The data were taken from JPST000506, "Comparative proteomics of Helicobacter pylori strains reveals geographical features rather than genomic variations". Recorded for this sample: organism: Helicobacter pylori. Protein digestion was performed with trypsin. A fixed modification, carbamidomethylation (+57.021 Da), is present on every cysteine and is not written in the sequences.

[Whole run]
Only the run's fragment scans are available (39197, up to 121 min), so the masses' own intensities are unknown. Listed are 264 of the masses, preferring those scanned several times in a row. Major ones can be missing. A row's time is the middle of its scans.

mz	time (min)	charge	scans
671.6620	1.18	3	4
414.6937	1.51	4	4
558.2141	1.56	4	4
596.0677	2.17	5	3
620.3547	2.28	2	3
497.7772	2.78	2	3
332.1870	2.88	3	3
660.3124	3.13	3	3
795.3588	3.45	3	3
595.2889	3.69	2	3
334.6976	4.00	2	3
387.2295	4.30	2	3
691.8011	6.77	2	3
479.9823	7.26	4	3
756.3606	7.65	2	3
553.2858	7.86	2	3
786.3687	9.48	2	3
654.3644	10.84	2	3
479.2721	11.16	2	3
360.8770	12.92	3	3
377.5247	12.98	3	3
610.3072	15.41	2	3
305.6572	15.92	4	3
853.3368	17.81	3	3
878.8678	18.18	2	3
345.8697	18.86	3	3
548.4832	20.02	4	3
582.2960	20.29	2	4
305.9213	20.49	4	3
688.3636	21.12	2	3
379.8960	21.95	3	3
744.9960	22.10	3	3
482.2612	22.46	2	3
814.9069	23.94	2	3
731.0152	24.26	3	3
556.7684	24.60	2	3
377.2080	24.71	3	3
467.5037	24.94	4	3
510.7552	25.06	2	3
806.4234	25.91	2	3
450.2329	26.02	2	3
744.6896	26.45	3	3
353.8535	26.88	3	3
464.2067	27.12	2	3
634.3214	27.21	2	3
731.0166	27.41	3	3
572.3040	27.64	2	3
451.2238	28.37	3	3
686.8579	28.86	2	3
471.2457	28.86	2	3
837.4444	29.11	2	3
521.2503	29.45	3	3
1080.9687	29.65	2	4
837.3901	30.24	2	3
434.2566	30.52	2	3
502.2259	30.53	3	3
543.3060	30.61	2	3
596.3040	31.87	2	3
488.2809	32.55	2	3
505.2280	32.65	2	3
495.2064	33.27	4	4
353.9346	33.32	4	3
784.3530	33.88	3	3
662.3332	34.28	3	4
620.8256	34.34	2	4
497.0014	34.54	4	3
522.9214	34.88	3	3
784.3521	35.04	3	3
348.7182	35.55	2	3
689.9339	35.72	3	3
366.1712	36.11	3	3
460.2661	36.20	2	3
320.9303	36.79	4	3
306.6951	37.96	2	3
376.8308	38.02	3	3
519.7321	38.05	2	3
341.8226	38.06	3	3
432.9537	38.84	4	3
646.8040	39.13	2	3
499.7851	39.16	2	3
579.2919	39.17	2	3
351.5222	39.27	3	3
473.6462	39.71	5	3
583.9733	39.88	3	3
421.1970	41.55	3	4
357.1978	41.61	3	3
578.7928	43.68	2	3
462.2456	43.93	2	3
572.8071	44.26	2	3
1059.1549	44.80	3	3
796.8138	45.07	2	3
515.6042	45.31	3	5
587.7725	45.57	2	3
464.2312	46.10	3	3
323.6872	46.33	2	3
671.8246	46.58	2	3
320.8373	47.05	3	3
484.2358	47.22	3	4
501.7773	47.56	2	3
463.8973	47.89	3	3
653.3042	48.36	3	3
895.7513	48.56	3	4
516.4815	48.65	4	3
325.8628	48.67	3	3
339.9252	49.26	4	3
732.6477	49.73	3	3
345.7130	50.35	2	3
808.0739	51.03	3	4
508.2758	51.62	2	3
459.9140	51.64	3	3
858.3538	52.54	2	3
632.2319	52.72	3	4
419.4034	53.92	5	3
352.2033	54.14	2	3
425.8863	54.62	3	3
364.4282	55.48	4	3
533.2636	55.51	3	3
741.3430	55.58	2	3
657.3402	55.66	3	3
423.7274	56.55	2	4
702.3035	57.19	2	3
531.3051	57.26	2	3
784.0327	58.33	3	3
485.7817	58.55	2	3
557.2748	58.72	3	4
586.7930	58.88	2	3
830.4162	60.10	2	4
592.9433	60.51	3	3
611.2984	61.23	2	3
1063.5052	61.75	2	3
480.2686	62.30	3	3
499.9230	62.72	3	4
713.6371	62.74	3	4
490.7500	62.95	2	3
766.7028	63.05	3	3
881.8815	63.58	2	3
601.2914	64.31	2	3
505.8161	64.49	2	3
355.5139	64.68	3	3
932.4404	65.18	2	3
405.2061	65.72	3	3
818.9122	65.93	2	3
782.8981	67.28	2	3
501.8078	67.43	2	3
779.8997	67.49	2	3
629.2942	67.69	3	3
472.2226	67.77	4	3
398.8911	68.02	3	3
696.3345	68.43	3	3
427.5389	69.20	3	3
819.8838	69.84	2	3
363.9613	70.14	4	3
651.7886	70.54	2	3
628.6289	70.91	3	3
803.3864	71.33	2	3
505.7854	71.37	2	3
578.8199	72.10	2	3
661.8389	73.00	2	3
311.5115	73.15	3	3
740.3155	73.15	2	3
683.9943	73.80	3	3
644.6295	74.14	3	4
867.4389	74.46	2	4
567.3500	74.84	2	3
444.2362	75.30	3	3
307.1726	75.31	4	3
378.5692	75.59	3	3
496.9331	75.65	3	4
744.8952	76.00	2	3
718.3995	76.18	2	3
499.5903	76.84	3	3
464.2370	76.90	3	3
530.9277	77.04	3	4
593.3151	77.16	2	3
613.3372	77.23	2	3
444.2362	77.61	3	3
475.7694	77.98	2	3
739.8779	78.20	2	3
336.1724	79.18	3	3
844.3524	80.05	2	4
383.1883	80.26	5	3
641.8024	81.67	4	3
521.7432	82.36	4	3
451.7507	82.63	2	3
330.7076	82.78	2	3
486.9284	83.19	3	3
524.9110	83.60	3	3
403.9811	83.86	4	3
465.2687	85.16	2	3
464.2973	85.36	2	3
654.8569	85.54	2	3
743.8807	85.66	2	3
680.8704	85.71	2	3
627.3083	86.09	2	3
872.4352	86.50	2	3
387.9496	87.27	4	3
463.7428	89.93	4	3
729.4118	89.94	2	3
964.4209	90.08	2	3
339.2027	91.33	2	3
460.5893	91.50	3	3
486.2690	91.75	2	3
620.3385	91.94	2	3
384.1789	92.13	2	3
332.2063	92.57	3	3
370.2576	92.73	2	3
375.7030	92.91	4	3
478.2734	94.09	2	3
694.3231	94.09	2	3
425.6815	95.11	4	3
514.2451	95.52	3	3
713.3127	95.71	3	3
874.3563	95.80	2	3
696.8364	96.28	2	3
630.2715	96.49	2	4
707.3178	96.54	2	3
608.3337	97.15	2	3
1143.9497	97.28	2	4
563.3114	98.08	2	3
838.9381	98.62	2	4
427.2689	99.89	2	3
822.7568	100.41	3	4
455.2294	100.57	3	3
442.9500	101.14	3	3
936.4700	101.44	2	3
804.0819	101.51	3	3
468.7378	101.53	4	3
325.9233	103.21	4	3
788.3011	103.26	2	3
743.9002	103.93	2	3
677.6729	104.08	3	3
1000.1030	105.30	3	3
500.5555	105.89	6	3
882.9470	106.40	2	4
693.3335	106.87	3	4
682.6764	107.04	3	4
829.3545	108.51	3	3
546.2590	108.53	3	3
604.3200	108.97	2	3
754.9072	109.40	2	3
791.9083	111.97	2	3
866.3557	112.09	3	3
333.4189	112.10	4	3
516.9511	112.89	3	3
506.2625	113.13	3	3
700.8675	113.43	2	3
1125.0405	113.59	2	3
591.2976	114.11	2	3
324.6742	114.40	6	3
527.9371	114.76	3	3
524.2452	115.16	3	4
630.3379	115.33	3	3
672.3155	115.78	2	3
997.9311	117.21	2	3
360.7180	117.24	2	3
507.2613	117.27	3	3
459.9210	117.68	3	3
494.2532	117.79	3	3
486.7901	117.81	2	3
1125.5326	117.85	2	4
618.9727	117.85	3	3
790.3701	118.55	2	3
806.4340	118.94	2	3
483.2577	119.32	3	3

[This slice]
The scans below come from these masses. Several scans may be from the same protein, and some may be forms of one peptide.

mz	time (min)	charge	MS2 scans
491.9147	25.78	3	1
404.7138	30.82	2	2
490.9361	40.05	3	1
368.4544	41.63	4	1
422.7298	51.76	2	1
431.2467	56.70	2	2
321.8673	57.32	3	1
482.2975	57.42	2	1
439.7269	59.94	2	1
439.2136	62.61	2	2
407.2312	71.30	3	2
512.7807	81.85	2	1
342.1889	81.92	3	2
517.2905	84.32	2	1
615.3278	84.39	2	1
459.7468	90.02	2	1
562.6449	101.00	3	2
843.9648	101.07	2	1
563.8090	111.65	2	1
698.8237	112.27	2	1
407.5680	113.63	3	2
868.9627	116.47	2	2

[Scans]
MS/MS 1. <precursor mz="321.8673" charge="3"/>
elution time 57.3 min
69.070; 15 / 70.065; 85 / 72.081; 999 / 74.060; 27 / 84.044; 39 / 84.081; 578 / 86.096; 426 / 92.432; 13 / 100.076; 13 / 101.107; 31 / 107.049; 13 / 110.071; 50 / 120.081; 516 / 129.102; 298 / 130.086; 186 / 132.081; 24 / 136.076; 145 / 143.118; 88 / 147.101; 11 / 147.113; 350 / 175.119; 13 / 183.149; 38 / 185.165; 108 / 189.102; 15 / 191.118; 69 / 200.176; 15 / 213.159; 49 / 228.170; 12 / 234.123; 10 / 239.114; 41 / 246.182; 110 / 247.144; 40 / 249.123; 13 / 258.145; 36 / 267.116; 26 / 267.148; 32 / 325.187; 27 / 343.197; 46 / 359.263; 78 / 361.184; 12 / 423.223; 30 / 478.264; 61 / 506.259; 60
Best candidate: KVDYVIVK
Confidence: 0.99
Lower-ranked matches: n/a
Source protein: GMP reductase (guaC, O25525)
Peak annotations: immonium V = 72.081 | immonium K-NH3 = 84.081 | immonium L/I = 86.096 | y_1 = 147.113 | y_1-H2O = 129.102 | y_1-NH3 = 130.086 | immonium Y = 136.076 | y_2 = 246.182 | int. VI-CO = 185.165 | y_3 = 359.263 | a_4 = 478.264 | b_4 = 506.259 | int. VI = 213.159 | b_3 = 343.197 | a_1 = 101.107 | y_1^2 = 74.060 | b_3-H2O = 325.187 | a_2 = 200.176 | b_2 = 228.170

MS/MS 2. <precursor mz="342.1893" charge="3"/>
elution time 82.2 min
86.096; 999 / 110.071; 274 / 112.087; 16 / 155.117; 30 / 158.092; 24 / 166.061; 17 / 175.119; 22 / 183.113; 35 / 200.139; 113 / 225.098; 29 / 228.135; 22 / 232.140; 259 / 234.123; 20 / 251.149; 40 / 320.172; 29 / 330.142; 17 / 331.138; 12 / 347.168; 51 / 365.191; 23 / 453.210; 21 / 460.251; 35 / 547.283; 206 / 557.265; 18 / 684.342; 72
Best candidate: INLHSIDGR
Confidence: 0.99
Lower-ranked matches: n/a
Source protein: Flagellin B (flaB, Q07911)
Peak annotations: immonium L/I = 86.096 | immonium H = 110.071 | y_2 = 232.140 | y_5 = 547.283 | a_2 = 200.139 | y_6 = 684.342 | y_3 = 347.168 | int. LH = 251.149 | y_4 = 460.251 | int. HS = 225.098 | y_1-NH3 = 158.092 | int. NLH = 365.191 | y_1 = 175.119 | b_2 = 228.135 | int. HSID = 453.210 | y_3-NH3 = 330.142 | immonium R-NH3 = 112.087

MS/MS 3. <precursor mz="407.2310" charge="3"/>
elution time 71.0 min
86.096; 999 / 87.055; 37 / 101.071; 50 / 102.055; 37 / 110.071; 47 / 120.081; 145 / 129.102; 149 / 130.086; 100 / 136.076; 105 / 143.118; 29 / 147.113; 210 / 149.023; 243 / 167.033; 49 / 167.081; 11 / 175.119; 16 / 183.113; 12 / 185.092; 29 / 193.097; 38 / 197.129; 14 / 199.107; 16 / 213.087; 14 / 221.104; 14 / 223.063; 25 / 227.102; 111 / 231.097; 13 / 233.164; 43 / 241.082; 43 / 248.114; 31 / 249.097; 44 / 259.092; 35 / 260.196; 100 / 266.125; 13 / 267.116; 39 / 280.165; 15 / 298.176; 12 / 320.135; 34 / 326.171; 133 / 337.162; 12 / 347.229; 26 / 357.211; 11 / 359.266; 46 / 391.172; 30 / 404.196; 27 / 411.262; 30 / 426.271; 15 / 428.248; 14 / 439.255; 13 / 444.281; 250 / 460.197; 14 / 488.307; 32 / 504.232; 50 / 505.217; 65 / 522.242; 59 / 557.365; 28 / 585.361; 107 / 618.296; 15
Best candidate: QHAANLPEVIK
Confidence: 0.99
Lower-ranked matches: n/a
Source protein: Motility associated factor glycosyltransferase family protein (EGM89_02030, A0AB74KLI6)
Peak annotations: immonium L/I = 86.096 | y_1 = 147.113 | y_1-H2O = 129.102 | int. PEV = 326.171 | int. PE = 227.102 | y_5 = 585.361 | y_2 = 260.196 | y_1-NH3 = 130.086 | b_5-NH3 = 505.217 | b_5 = 522.242 | b_5-H2O = 504.232 | a_1 = 101.071 | immonium H = 110.071 | y_3 = 359.266 | b_2-NH3 = 249.097 | immonium N = 87.055 | immonium E = 102.055 | b_3-NH3 = 320.135 | y_4 = 488.307 | b_2-H2O = 248.114 | b_4-NH3 = 391.172 | int. PE-CO = 199.107 | b_6-NH3 = 618.296 | b_2 = 266.125 | int. LPEV = 439.255 | b_3 = 337.162

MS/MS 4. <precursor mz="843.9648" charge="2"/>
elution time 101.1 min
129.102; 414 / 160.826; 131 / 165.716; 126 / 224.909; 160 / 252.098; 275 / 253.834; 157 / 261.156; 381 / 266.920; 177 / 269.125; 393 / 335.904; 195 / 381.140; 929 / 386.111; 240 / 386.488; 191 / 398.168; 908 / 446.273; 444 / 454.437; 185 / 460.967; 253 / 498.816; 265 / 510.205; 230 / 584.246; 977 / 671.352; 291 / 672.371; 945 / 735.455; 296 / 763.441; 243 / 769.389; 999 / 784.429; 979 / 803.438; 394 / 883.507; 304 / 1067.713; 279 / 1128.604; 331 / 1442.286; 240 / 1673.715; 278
Best candidate: NRDTAIIVSTGPSLNK as its M+1 isotope
Confidence: 0.90
Lower-ranked matches: n/a
Source protein: Motility associated factor glycosyltransferase family protein (EGM89_02030, A0AB74KLI6)
Peak annotations: b_7 = 784.429 | y_1-H2O = 129.102 | y_8 = 803.438 | y_2 = 261.156 | b_11 = 1128.604 | b_8 = 883.507 | b_6 = 671.352

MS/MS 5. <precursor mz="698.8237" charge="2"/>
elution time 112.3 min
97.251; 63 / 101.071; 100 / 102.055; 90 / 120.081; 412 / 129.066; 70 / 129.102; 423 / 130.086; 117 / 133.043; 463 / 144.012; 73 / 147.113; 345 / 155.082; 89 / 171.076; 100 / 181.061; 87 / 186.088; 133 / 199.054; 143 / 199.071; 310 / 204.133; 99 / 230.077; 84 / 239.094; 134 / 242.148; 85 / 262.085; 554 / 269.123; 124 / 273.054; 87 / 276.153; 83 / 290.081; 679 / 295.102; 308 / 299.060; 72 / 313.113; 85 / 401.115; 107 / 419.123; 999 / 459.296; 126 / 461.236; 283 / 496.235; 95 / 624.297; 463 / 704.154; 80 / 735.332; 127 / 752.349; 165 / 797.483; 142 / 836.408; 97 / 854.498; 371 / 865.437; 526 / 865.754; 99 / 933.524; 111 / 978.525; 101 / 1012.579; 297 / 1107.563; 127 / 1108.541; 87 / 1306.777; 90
Best candidate: CEEIIQYANEK
Confidence: 0.99
Lower-ranked matches: n/a
Source protein: a variant or close relative of Motility associated factor glycosyltransferase family protein (EGM89_02030, A0AB74KLI6)
Peak annotations: b_3 = 419.123 | b_2 = 290.081 | a_2 = 262.085 | y_7 = 865.437 | a_1 = 133.043 | y_5 = 624.297 | y_1-H2O = 129.102 | y_1 = 147.113 | y_4 = 461.236 | y_6 = 752.349 | int. AN = 186.088 | y_9 = 1107.563 | y_6-NH3 = 735.332 | y_1-NH3 = 130.086 | b_3-H2O = 401.115 | y_8 = 978.525 | immonium Q = 101.071 | immonium E = 102.055 | int. IQ = 242.148 | y_2 = 276.153

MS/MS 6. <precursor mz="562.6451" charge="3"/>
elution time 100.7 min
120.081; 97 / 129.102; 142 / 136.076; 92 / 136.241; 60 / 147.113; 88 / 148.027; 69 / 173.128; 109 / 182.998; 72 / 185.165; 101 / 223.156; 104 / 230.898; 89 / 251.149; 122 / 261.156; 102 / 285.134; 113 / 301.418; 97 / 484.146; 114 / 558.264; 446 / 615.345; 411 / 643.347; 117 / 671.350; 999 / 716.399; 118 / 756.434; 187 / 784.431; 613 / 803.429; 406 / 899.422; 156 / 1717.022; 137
Best candidate: NRDTAIIVSTGPSLNK
Confidence: 0.99
Lower-ranked matches: n/a
Source protein: Motility associated factor glycosyltransferase family protein (EGM89_02030, A0AB74KLI6)
Peak annotations: b_6 = 671.350 | b_7 = 784.431 | b_5 = 558.264 | y_6 = 615.345 | y_8 = 803.429 | a_7 = 756.434 | y_1-H2O = 129.102 | y_7 = 716.399 | y_2 = 261.156 | y_1 = 147.113

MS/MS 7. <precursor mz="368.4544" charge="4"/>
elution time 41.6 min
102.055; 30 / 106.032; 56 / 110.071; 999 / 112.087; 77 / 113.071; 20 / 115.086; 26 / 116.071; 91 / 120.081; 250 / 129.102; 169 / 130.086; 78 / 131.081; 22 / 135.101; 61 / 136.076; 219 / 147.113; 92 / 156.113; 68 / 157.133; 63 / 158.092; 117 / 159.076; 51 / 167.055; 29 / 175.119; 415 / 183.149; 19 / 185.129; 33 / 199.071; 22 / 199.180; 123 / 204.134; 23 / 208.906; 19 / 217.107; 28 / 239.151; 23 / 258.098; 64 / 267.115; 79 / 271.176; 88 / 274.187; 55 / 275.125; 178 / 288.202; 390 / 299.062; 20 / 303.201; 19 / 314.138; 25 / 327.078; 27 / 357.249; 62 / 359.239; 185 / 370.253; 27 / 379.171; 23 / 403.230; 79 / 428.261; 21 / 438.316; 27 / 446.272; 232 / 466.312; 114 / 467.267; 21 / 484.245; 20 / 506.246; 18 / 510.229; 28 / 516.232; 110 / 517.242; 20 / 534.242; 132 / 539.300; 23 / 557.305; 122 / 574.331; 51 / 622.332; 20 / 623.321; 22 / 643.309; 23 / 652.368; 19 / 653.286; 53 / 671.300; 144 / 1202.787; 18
Best candidate: HHSATHLLQSALR
Confidence: 0.99
Lower-ranked matches: n/a
Source protein: Alanine--tRNA ligase (alaS, P56452)
Peak annotations: immonium H = 110.071 | y_1 = 175.119 | y_2 = 288.202 | y_4 = 446.272 | y_3 = 359.239 | b_2 = 275.125 | b_6 = 671.300 | b_5 = 534.242 | y_5-NH3 = 557.305 | y_1-NH3 = 158.092 | b_5-H2O = 516.232 | y_2-NH3 = 271.176 | immonium R-NH3 = 112.087 | int. AL-CO = 157.133 | b_6-H2O = 653.286 | y_5 = 574.331 | int. SA = 159.076 | int. AL = 185.129 | a_6 = 643.309 | int. SA-CO = 131.081 | y_4-H2O = 428.261 | a_5 = 506.246

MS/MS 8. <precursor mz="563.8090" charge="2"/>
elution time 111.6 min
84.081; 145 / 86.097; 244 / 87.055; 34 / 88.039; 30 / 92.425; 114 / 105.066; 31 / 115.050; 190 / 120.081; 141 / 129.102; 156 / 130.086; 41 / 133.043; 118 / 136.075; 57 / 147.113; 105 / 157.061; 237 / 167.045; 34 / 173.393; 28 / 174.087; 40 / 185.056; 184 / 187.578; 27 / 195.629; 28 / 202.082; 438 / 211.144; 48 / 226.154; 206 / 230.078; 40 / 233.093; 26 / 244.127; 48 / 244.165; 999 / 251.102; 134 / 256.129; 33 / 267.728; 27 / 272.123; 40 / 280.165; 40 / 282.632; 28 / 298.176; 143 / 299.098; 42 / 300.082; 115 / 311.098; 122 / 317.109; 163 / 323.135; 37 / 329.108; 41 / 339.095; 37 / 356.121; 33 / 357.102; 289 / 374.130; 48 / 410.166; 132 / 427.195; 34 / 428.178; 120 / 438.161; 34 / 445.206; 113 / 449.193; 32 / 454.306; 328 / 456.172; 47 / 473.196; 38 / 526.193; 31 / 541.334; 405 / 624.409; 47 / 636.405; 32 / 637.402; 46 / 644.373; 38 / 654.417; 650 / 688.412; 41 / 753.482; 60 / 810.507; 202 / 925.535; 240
Best candidate: SNDGVLSPLPK
Confidence: 0.99
Lower-ranked matches: n/a
Source protein: Alanine--tRNA ligase (alaS, P56452)
Peak annotations: y_2 = 244.165 | y_6 = 654.417 | b_2 = 202.082 | y_5 = 541.334 | y_4 = 454.306 | b_4-NH3 = 357.102 | immonium L/I = 86.097 | y_9 = 925.535 | y_2-H2O = 226.154 | y_8 = 810.507 | b_2-NH3 = 185.056 | b_3 = 317.109 | y_1-H2O = 129.102 | immonium K-NH3 = 84.081 | int. LSP = 298.176 | b_3-NH3 = 300.082 | a_5 = 445.206 | y_1 = 147.113 | y_7 = 753.482 | b_4 = 374.130 | int. PL = 211.144 | b_5-NH3 = 456.172 | b_3-H2O = 299.098 | y_1-NH3 = 130.086 | int. LSP-H2O = 280.165 | int. DGV = 272.123 | a_2 = 174.087 | int. ND = 230.078 | b_5 = 473.196 | immonium N = 87.055 | b_4-H2O = 356.121 | y_6-H2O = 636.405 | immonium D = 88.039

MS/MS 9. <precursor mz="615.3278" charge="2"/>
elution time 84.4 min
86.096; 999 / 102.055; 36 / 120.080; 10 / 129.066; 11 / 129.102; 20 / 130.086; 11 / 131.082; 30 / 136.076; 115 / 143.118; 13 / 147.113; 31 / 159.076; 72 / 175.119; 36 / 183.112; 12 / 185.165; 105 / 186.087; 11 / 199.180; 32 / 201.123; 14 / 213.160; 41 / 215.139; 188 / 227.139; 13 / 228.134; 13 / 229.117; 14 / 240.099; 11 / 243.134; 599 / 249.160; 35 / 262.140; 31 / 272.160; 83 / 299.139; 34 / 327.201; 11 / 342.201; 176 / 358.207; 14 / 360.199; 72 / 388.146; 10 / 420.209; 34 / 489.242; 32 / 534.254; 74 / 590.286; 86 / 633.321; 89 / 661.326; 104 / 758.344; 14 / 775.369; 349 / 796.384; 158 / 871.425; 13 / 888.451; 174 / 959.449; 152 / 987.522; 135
Best candidate: LEVINATEGGAR
Confidence: 0.99
Lower-ranked matches: n/a
Source protein: Motility associated factor glycosyltransferase family protein (EGM89_02030, A0AB74KLI6)
Peak annotations: immonium L/I = 86.096 | b_2 = 243.134 | y_8 = 775.369 | a_2 = 215.139 | b_3 = 342.201 | y_9 = 888.451 | y_10 = 987.522 | int. VI-CO = 185.165 | y_7 = 661.326 | y_6 = 590.286 | y_4 = 360.199 | int. VI = 213.160 | immonium E = 102.055 | y_1 = 175.119 | y_5 = 489.242 | y_8-NH3 = 758.344 | int. EV-CO = 201.123 | int. EV = 229.117 | y_9-NH3 = 871.425 | int. IN = 228.134 | int. NA = 186.087 | int. GA = 129.066 | int. VIN = 327.201
Probable co-eluting peptide: TGIYYVNSADK, charge 2, m/z 615.80; its peaks: y_1 = 147.113 | b_2 = 159.076 | y_2 = 262.140 | b_3 = 272.160 | y_4 = 420.209 | y_5 = 534.254 | y_6 = 633.321 | y_7 = 796.384 | y_8 = 959.449

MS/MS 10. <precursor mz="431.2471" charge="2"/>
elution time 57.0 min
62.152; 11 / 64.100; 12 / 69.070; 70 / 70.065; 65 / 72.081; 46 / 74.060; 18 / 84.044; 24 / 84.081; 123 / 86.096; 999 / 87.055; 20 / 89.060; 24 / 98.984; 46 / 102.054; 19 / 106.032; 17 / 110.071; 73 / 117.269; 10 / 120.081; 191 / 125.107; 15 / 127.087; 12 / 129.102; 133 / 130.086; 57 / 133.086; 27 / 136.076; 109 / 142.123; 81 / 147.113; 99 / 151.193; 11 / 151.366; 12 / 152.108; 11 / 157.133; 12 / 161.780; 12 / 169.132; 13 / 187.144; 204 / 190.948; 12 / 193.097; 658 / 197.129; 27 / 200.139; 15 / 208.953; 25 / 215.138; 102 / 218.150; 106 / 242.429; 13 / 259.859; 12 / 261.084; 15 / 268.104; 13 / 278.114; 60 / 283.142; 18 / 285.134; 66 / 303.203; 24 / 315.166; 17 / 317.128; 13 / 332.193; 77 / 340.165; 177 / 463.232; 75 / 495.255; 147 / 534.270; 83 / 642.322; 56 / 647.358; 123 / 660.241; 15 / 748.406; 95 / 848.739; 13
Best candidate: ITLACGVK
Confidence: 0.99
Lower-ranked matches: n/a
Source protein: Alanine--tRNA ligase (alaS, P56452)
Peak annotations: immonium L/I = 86.096 | a_2 = 187.144 | y_1-H2O = 129.102 | immonium K-NH3 = 84.081 | y_6 = 647.358 | b_2 = 215.138 | y_1 = 147.113 | y_7 = 748.406 | y_5 = 534.270 | y_4 = 463.232 | y_1-NH3 = 130.086 | immonium V = 72.081 | b_2-H2O = 197.129 | y_3 = 303.203 | immonium T = 74.060 | int. CGV = 317.128

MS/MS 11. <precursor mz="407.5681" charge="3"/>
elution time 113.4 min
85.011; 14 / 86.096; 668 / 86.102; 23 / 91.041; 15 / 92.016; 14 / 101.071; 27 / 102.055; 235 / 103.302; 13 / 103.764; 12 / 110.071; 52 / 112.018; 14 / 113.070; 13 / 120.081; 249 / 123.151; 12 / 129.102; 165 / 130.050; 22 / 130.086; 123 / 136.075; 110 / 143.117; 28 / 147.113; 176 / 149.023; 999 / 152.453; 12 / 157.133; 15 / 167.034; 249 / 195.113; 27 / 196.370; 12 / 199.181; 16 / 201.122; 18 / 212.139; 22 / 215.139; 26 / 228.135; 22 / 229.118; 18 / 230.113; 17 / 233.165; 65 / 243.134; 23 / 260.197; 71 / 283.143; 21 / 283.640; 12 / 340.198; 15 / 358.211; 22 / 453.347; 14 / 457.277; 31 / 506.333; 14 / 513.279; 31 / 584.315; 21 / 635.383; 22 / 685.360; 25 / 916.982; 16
Best candidate: KTQVEEVFLK
Confidence: 0.99
Lower-ranked matches: n/a
Source protein: Motility associated factor glycosyltransferase family protein (EGM89_02030, A0AB74KLI6)
Peak annotations: immonium L/I = 86.096 | immonium F = 120.081 | immonium E = 102.055 | y_1 = 147.113 | y_1-H2O = 129.102 | y_1-NH3 = 130.086 | y_2 = 260.197 | b_4 = 457.277 | immonium Q = 101.071 | b_2-H2O = 212.139 | b_3 = 358.211 | b_3-H2O = 340.198 | y_4 = 506.333

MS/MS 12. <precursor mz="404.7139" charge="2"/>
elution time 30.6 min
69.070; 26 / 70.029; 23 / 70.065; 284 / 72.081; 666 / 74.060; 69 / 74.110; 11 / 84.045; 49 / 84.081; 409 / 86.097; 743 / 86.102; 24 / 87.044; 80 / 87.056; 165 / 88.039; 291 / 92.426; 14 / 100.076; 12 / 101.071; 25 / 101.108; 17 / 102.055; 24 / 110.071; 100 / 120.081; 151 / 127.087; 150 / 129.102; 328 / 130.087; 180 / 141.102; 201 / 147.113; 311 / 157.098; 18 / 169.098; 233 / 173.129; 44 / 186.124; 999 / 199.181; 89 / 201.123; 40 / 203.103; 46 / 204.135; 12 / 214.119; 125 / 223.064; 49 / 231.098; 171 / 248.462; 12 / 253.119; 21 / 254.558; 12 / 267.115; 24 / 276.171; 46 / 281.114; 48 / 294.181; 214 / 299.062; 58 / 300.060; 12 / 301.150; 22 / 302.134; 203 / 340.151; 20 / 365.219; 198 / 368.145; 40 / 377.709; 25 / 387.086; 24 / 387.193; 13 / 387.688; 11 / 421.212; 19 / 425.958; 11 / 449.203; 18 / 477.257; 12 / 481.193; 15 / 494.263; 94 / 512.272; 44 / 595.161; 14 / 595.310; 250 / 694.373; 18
Best candidate: NVTEAFK
Confidence: 0.99
Lower-ranked matches: n/a
Source protein: Transporter (HPATCC43504_00691, A0AAD1DBF6)
Peak annotations: a_2 = 186.124 | immonium V = 72.081 | immonium K-NH3 = 84.081 | y_1-H2O = 129.102 | y_1 = 147.113 | y_5 = 595.310 | y_2 = 294.181 | int. TEA = 302.134 | y_3 = 365.219 | y_1-NH3 = 130.087 | int. TE = 231.098 | a_1 = 87.056 | immonium F = 120.081 | b_2 = 214.119 | y_4 = 494.263 | immonium T = 74.060 | immonium E-H2O = 84.045 | int. TE-CO = 203.103 | y_2-H2O = 276.171 | int. VT-CO = 173.129 | int. VT = 201.123 | immonium E = 102.055 | int. TEAF = 449.203 | y_6 = 694.373 | immonium K = 101.108

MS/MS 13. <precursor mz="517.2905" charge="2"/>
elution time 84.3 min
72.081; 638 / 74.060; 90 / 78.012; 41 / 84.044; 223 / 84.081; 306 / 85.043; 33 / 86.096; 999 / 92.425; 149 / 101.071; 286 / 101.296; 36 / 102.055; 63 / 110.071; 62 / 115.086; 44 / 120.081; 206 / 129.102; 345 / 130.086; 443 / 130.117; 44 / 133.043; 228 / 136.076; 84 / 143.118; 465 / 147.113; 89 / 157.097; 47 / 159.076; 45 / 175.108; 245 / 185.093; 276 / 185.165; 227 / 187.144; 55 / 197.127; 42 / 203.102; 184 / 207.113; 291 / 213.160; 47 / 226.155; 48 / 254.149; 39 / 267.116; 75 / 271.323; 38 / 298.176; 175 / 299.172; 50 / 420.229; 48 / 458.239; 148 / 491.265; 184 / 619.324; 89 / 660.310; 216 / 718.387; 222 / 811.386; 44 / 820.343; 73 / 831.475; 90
Best candidate: TTLVQACLK
Confidence: 0.99
Lower-ranked matches: n/a
Source protein: tRNA threonylcarbamoyladenosine biosynthesis protein TsaE (BB413_07535, A0A2A6XF61)
Peak annotations: immonium L/I = 86.096 | immonium V = 72.081 | y_1-NH3 = 130.086 | y_1-H2O = 129.102 | immonium K-NH3 = 84.081 | immonium Q = 101.071 | b_2-H2O = 185.093 | a_2 = 175.108 | immonium C(cam) = 133.043 | int. LV-CO = 185.165 | immonium Q-NH3 = 84.044 | y_6 = 718.387 | y_4 = 491.265 | b_2 = 203.102 | b_3-H2O = 298.176 | a_1 = 74.060 | y_7 = 831.475 | y_1 = 147.113 | y_5 = 619.324 | int. VQA = 299.172 | y_3 = 420.229 | int. LV = 213.160

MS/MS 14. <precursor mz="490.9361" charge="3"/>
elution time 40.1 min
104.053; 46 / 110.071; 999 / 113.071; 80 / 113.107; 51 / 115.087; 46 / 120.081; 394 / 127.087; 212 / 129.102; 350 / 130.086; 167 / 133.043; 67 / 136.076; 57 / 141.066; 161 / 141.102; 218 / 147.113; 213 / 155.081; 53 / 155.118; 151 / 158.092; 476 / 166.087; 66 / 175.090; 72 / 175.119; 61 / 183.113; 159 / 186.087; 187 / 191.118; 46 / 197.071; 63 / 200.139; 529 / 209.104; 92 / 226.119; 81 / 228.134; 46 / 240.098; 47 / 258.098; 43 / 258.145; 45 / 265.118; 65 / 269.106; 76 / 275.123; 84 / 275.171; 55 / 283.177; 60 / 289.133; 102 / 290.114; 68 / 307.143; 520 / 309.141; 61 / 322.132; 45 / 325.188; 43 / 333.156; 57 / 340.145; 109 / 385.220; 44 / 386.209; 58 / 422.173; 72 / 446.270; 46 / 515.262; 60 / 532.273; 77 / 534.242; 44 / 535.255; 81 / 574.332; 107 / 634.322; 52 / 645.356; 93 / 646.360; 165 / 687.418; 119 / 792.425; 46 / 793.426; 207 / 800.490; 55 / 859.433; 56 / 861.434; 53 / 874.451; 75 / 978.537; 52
Same neutral mass as scan 7, at another charge, but 2 min earlier. Recurring here: that scan's b_2, b_5, y_1, y_4 and y_5.
Best candidate: HHSATHLLQSALR
Confidence: 0.99
Lower-ranked matches: n/a
Source protein: Alanine--tRNA ligase (alaS, P56452)
Peak annotations: immonium H = 110.071 | y_1-NH3 = 158.092 | y_6 = 687.418 | y_5 = 574.332 | b_2 = 275.123 | y_1 = 175.119 | y_7 = 800.490 | y_4 = 446.270 | b_5 = 534.242

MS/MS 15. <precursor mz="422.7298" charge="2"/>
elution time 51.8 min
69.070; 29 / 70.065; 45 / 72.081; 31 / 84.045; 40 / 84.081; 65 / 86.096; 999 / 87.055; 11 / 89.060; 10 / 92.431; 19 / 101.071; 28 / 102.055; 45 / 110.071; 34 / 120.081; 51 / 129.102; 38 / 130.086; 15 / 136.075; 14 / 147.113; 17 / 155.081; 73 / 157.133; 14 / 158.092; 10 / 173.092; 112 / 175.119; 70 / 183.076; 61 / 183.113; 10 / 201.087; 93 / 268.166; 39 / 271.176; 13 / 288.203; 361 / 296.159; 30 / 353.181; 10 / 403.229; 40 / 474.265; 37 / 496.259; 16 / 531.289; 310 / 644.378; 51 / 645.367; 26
Best candidate: EAIGADLR
Confidence: 0.99
Lower-ranked matches: n/a
Source protein: Dihydroorotate dehydrogenase (quinone) (pyrD, O25655)
Peak annotations: immonium L/I = 86.096 | y_2 = 288.203 | y_5 = 531.289 | a_2 = 173.092 | b_2 = 201.087 | y_1 = 175.119 | b_2-H2O = 183.076 | y_6 = 644.378 | a_1 = 102.055 | immonium E-H2O = 84.045 | y_3 = 403.229 | y_4 = 474.265 | b_3-H2O = 296.159 | y_2-NH3 = 271.176 | b_4-H2O = 353.181 | y_1-NH3 = 158.092

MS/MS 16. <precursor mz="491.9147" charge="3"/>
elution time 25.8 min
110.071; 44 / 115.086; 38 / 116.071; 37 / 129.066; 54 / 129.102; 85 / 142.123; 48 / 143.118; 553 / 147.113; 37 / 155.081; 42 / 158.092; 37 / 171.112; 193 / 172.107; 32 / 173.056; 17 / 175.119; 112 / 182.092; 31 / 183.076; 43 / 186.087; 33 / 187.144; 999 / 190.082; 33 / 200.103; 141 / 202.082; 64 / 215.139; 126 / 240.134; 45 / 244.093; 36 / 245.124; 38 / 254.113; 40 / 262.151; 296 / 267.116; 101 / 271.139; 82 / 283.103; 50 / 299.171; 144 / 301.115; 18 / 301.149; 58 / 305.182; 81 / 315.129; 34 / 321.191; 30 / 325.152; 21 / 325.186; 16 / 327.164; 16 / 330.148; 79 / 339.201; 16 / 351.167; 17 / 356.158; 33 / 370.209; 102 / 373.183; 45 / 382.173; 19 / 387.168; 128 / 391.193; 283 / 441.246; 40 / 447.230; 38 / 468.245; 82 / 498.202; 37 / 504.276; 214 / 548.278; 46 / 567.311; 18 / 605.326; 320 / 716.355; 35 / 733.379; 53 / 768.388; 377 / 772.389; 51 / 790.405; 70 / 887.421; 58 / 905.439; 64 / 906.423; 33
Best candidate: AVQAAQDGQTLESR
Confidence: 0.99
Lower-ranked matches: n/a
Source protein: Flagellin B (flaB, Q07911)
Peak annotations: int. TL-CO = 187.144 | a_2 = 143.118 | y_5 = 605.326 | y_2 = 262.151 | y_3 = 391.193 | y_4 = 504.276 | b_2 = 171.112 | b_3 = 299.171 | int. QA = 200.103 | int. TL = 215.139 | y_1 = 175.119 | b_4 = 370.209 | int. QAA = 271.139 | y_7 = 790.405 | y_8 = 905.439 | y_8-H2O = 887.421 | y_6 = 733.379 | y_7-H2O = 772.389 | y_3-H2O = 373.183 | b_5 = 441.246 | y_2-NH3 = 245.124 | y_1-NH3 = 158.092 | int. QD = 244.093 | y_6-NH3 = 716.355 | int. AQD = 315.129 | int. GQ = 186.087 | int. QA-CO = 172.107 | int. QDG = 301.115 | int. DG = 173.056

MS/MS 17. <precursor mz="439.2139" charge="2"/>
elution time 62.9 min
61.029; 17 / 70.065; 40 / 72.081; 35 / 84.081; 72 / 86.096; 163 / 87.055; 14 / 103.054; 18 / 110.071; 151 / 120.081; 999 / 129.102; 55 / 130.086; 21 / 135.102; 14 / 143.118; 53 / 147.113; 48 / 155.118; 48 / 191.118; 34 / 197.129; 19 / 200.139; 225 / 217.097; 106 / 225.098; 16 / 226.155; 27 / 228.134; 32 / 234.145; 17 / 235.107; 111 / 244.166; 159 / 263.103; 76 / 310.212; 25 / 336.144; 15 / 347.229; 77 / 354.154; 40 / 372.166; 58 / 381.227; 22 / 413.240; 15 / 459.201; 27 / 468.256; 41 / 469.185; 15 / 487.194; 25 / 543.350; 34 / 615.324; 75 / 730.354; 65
Best candidate: FDFSHPK
Confidence: 0.99
Lower-ranked matches: n/a
Source protein: a variant or close relative of Alanine--tRNA ligase (alaS, P56452)
Peak annotations: immonium F = 120.081 | y_2 = 244.166 | immonium H = 110.071 | a_2 = 235.107 | b_2 = 263.103 | y_5 = 615.324 | immonium K-NH3 = 84.081 | y_6 = 730.354 | int. FSH = 372.166 | y_1-H2O = 129.102 | y_1 = 147.113 | y_4 = 468.256 | int. FSH-H2O = 354.154 | immonium P = 70.065 | y_2-H2O = 226.155 | int. DFSH = 487.194 | y_3 = 381.227 | y_1-NH3 = 130.086 | int. SH = 225.098

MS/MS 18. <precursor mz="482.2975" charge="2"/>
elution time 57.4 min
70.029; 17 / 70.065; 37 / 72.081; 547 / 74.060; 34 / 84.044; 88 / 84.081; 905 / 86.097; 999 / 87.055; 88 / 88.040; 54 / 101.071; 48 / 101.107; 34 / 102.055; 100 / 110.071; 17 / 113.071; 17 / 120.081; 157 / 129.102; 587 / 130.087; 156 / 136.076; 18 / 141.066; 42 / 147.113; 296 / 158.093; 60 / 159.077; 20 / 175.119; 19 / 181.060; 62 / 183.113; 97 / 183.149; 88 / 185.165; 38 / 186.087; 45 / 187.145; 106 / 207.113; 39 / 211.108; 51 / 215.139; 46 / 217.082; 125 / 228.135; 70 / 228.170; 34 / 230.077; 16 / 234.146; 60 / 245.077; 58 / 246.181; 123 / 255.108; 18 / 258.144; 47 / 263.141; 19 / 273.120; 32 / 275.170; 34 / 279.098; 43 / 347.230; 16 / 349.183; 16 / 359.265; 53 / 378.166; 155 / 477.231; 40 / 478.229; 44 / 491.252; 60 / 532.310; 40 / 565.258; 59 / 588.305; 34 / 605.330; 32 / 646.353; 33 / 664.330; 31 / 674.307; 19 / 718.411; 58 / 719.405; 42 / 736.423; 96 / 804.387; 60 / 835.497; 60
Same neutral mass as scan 1, at another charge and at about the same time. Recurring here: that scan's b_2, y_1, y_2 and y_3.
Best candidate: KVDYVIVK
Confidence: 0.98
Lower-ranked matches: n/a
Source protein: GMP reductase (guaC, O25525)
Peak annotations: immonium L/I = 86.097 | immonium K-NH3 = 84.081 | y_1-H2O = 129.102 | immonium V = 72.081 | y_1 = 147.113 | y_1-NH3 = 130.087 | int. VDY = 378.166 | y_2 = 246.181 | y_6 = 736.423 | y_7 = 835.497 | int. DYVI = 491.252 | b_6 = 718.411 | immonium D = 88.040 | y_3 = 359.265 | int. VDYV = 477.231 | a_1 = 101.107 | b_5-NH3 = 588.305 | b_2 = 228.170 | b_5 = 605.330 | immonium Y = 136.076

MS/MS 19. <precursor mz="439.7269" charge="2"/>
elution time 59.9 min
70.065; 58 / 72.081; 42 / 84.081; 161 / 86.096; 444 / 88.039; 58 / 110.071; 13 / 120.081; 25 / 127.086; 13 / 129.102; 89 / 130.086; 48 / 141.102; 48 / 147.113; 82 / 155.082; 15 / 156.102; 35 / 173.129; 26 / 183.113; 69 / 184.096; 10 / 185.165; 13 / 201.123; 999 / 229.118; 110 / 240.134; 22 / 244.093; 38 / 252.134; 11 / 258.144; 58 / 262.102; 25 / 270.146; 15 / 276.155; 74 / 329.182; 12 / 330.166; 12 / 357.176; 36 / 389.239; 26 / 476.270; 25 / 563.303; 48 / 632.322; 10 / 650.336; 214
Best candidate: DLSSSLEK
Confidence: 0.99
Lower-ranked matches: n/a
Source protein: Flagellin B (flaB, Q07911)
Peak annotations: a_2 = 201.123 | immonium L/I = 86.096 | y_6 = 650.336 | immonium K-NH3 = 84.081 | b_2 = 229.118 | y_1-H2O = 129.102 | y_1 = 147.113 | y_2 = 276.155 | y_2-H2O = 258.144 | a_1 = 88.039 | y_1-NH3 = 130.086 | y_5 = 563.303 | int. SSS-H2O = 244.093 | y_3 = 389.239 | int. SSS = 262.102 | y_4 = 476.270 | int. SLE = 330.166 | y_6-H2O = 632.322

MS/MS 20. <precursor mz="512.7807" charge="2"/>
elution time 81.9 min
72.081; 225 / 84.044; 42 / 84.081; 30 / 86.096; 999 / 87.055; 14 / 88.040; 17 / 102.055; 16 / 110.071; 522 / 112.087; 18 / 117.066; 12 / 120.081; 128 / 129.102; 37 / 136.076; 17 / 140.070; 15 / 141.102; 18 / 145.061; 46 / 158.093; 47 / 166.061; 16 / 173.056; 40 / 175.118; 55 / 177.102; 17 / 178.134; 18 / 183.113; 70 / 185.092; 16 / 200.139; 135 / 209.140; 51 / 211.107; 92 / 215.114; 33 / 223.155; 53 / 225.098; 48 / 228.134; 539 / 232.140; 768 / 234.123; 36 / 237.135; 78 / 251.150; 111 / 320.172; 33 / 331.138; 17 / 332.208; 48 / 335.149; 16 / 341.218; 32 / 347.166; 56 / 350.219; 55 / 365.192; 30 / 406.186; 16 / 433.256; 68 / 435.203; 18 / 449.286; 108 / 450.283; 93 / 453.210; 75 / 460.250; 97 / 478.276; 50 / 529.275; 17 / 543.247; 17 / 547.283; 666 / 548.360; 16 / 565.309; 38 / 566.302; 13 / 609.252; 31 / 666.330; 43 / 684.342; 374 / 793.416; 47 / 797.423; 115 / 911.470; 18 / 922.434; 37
The same neutral mass as scan 2, at another charge and at about the same time. Recurring here: that scan's b_2, y_1, y_2, y_3, y_4, y_5 and y_6.
Best candidate: INLHSIDGR
Confidence: 0.99
Lower-ranked matches: n/a
Source protein: Flagellin B (flaB, Q07911)
Peak annotations: immonium L/I = 86.096 | y_2 = 232.140 | y_5 = 547.283 | b_2 = 228.134 | immonium H = 110.071 | y_6 = 684.342 | a_2 = 200.139 | y_7 = 797.423 | int. LH = 251.150 | y_4 = 460.250 | a_4 = 450.283 | b_2-NH3 = 211.107 | int. HSID = 453.210 | y_3 = 347.166 | y_1 = 175.118 | int. LH-CO = 223.155 | b_4 = 478.276 | int. HS = 225.098 | y_1-NH3 = 158.093 | b_7 = 793.416 | int. DG-CO = 145.061 | y_6-H2O = 666.330 | int. DG = 173.056 | b_5 = 565.309 | y_2-NH3 = 215.114 | b_3 = 341.218 | int. NLH = 365.192 | y_8 = 911.470 | immonium R-NH3 = 112.087 | immonium D = 88.040 | y_5-H2O = 529.275 | immonium N = 87.055

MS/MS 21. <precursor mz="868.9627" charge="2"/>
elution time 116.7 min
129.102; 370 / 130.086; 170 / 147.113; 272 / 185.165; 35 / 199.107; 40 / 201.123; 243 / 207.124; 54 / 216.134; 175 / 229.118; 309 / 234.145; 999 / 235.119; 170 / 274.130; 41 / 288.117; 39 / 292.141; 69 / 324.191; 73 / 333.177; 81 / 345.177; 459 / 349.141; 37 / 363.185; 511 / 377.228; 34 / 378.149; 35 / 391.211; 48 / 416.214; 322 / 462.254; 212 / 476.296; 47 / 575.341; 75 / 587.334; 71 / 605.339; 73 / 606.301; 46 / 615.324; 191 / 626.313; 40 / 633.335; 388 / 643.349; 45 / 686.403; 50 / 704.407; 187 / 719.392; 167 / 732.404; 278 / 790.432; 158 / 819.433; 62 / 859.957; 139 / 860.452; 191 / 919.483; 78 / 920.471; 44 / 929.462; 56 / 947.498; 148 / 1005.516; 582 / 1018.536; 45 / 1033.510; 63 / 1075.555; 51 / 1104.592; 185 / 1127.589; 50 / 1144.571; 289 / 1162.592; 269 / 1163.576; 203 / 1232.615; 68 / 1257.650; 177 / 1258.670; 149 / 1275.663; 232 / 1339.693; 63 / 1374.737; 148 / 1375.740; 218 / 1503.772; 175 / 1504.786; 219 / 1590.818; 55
Best candidate: EVLGPHVSQAGSLVESK
Confidence: 0.99
Lower-ranked matches: n/a
Source protein: a variant or close relative of Alanine--tRNA ligase (alaS, P56452)
Peak annotations: y_2 = 234.145 | y_10 = 1005.516 | y_3 = 363.185 | y_3-H2O = 345.177 | b_6 = 633.335 | y_1-H2O = 129.102 | b_2 = 229.118 | b_12-H2O = 1144.571 | b_7 = 732.404 | y_1 = 147.113 | b_12 = 1162.592 | a_2 = 201.123 | b_13 = 1275.663 | b_15 13C = 1504.786 | b_14 13C = 1375.740 | y_4 = 462.254 | b_6-H2O = 615.324 | parent-NH3^2 = 860.452 | a_7 = 704.407 | y_11 = 1104.592 | b_13-H2O = 1257.650 | y_2-H2O = 216.134 | b_15 = 1503.772 | int. PH = 235.119 | y_1-NH3 = 130.086 | y_7 = 719.392 | y_8 = 790.432 | b_14 = 1374.737 | b_9 = 947.498 | parent-H2O^2 = 859.957 | y_5 = 575.341 | b_3-H2O = 324.191 | a_6 = 605.339 | int. GPH = 292.141 | b_8 = 819.433 | b_16 = 1590.818 | int. PH-CO = 207.124 | b_11 = 1075.555 | int. GPHV = 391.211 | b_10 = 1018.536

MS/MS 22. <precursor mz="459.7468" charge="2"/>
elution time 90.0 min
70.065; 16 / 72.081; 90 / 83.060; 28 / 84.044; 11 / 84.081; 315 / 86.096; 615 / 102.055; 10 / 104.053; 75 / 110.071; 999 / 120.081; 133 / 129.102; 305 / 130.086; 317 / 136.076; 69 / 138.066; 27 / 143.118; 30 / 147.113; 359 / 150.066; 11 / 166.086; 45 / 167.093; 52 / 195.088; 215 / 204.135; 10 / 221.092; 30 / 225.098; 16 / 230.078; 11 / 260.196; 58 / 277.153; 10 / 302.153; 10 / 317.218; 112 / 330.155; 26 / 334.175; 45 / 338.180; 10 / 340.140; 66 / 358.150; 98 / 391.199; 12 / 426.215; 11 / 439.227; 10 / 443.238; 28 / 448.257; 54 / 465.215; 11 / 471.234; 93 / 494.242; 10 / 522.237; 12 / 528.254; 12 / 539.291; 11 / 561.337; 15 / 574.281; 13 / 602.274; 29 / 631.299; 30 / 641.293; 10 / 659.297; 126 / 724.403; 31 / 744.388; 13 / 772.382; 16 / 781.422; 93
Best candidate: HGYLMGLK
Confidence: 0.99
Lower-ranked matches: n/a
Source protein: Alanine--tRNA ligase (alaS, P56452)
Peak annotations: immonium H = 110.071 | immonium L/I = 86.096 | y_1 = 147.113 | y_1-NH3 = 130.086 | immonium K-NH3 = 84.081 | y_1-H2O = 129.102 | b_2 = 195.088 | b_6 = 659.297 | y_3 = 317.218 | b_3 = 358.150 | b_4 = 471.234 | y_7 = 781.422 | immonium M = 104.053 | immonium Y = 136.076 | b_3-H2O = 340.140 | y_2 = 260.196 | y_4 = 448.257 | a_2 = 167.093 | int. GYL = 334.175 | y_6 = 724.403 | int. GY = 221.092 | a_6 = 631.299 | b_5 = 602.274 | a_4 = 443.238 | b_6^2 = 330.155 | b_7 = 772.382 | y_5 = 561.337 | a_5 = 574.281 | a_7 = 744.388 | int. GYLM = 465.215 | b_6-H2O = 641.293 | int. YL = 277.153 | int. LMG = 302.153

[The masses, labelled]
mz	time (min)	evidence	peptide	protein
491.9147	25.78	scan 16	AVQAAQDGQTLESR	flaB
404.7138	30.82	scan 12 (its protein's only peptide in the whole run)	NVTEAFK	Transporter (A0AAD1DBF6) (rests on one peptide)
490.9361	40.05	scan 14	HHSATHLLQSALR	alaS
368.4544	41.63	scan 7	HHSATHLLQSALR	alaS
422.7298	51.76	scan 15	EAIGADLR	pyrD
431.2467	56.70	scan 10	ITLACGVK	alaS
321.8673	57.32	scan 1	KVDYVIVK	guaC
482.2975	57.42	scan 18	KVDYVIVK	guaC
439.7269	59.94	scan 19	DLSSSLEK	flaB
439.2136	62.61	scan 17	FDFSHPK	a variant or close relative of alaS
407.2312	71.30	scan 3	QHAANLPEVIK	Motility associated factor glycosyltransferase family protein (A0AB74KLI6)
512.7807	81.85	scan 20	INLHSIDGR	flaB
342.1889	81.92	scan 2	INLHSIDGR	flaB
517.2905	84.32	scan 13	TTLVQACLK	tRNA threonylcarbamoyladenosine biosynthesis protein TsaE (A0A2A6XF61)
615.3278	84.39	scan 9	LEVINATEGGAR	Motility associated factor glycosyltransferase family protein (A0AB74KLI6)
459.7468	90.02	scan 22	HGYLMGLK	alaS
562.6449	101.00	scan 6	NRDTAIIVSTGPSLNK	Motility associated factor glycosyltransferase family protein (A0AB74KLI6)
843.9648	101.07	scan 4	NRDTAIIVSTGPSLNK as its M+1 isotope	Motility associated factor glycosyltransferase family protein (A0AB74KLI6)
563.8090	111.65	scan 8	SNDGVLSPLPK	alaS
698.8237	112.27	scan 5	CEEIIQYANEK	a variant or close relative of Motility associated factor glycosyltransferase family protein (A0AB74KLI6)
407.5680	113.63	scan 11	KTQVEEVFLK	Motility associated factor glycosyltransferase family protein (A0AB74KLI6)
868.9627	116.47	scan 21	EVLGPHVSQAGSLVESK	a variant or close relative of alaS

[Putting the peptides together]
- Scans 2, 16, 19 and 20: 3 peptides of Flagellin B (flaB, Q07911). These scans cover residues 24-31, 96-109 and 307-315 of its 514 residues.
- Scans 3, 4, 5, 6, 9 and 11: 5 peptides of Motility associated factor glycosyltransferase family protein (EGM89_02030, A0AB74KLI6) or of its close relatives.
- Scans 7, 8, 10, 14, 17, 21 and 22: 6 peptides of Alanine--tRNA ligase (alaS, P56452) or of its close relatives.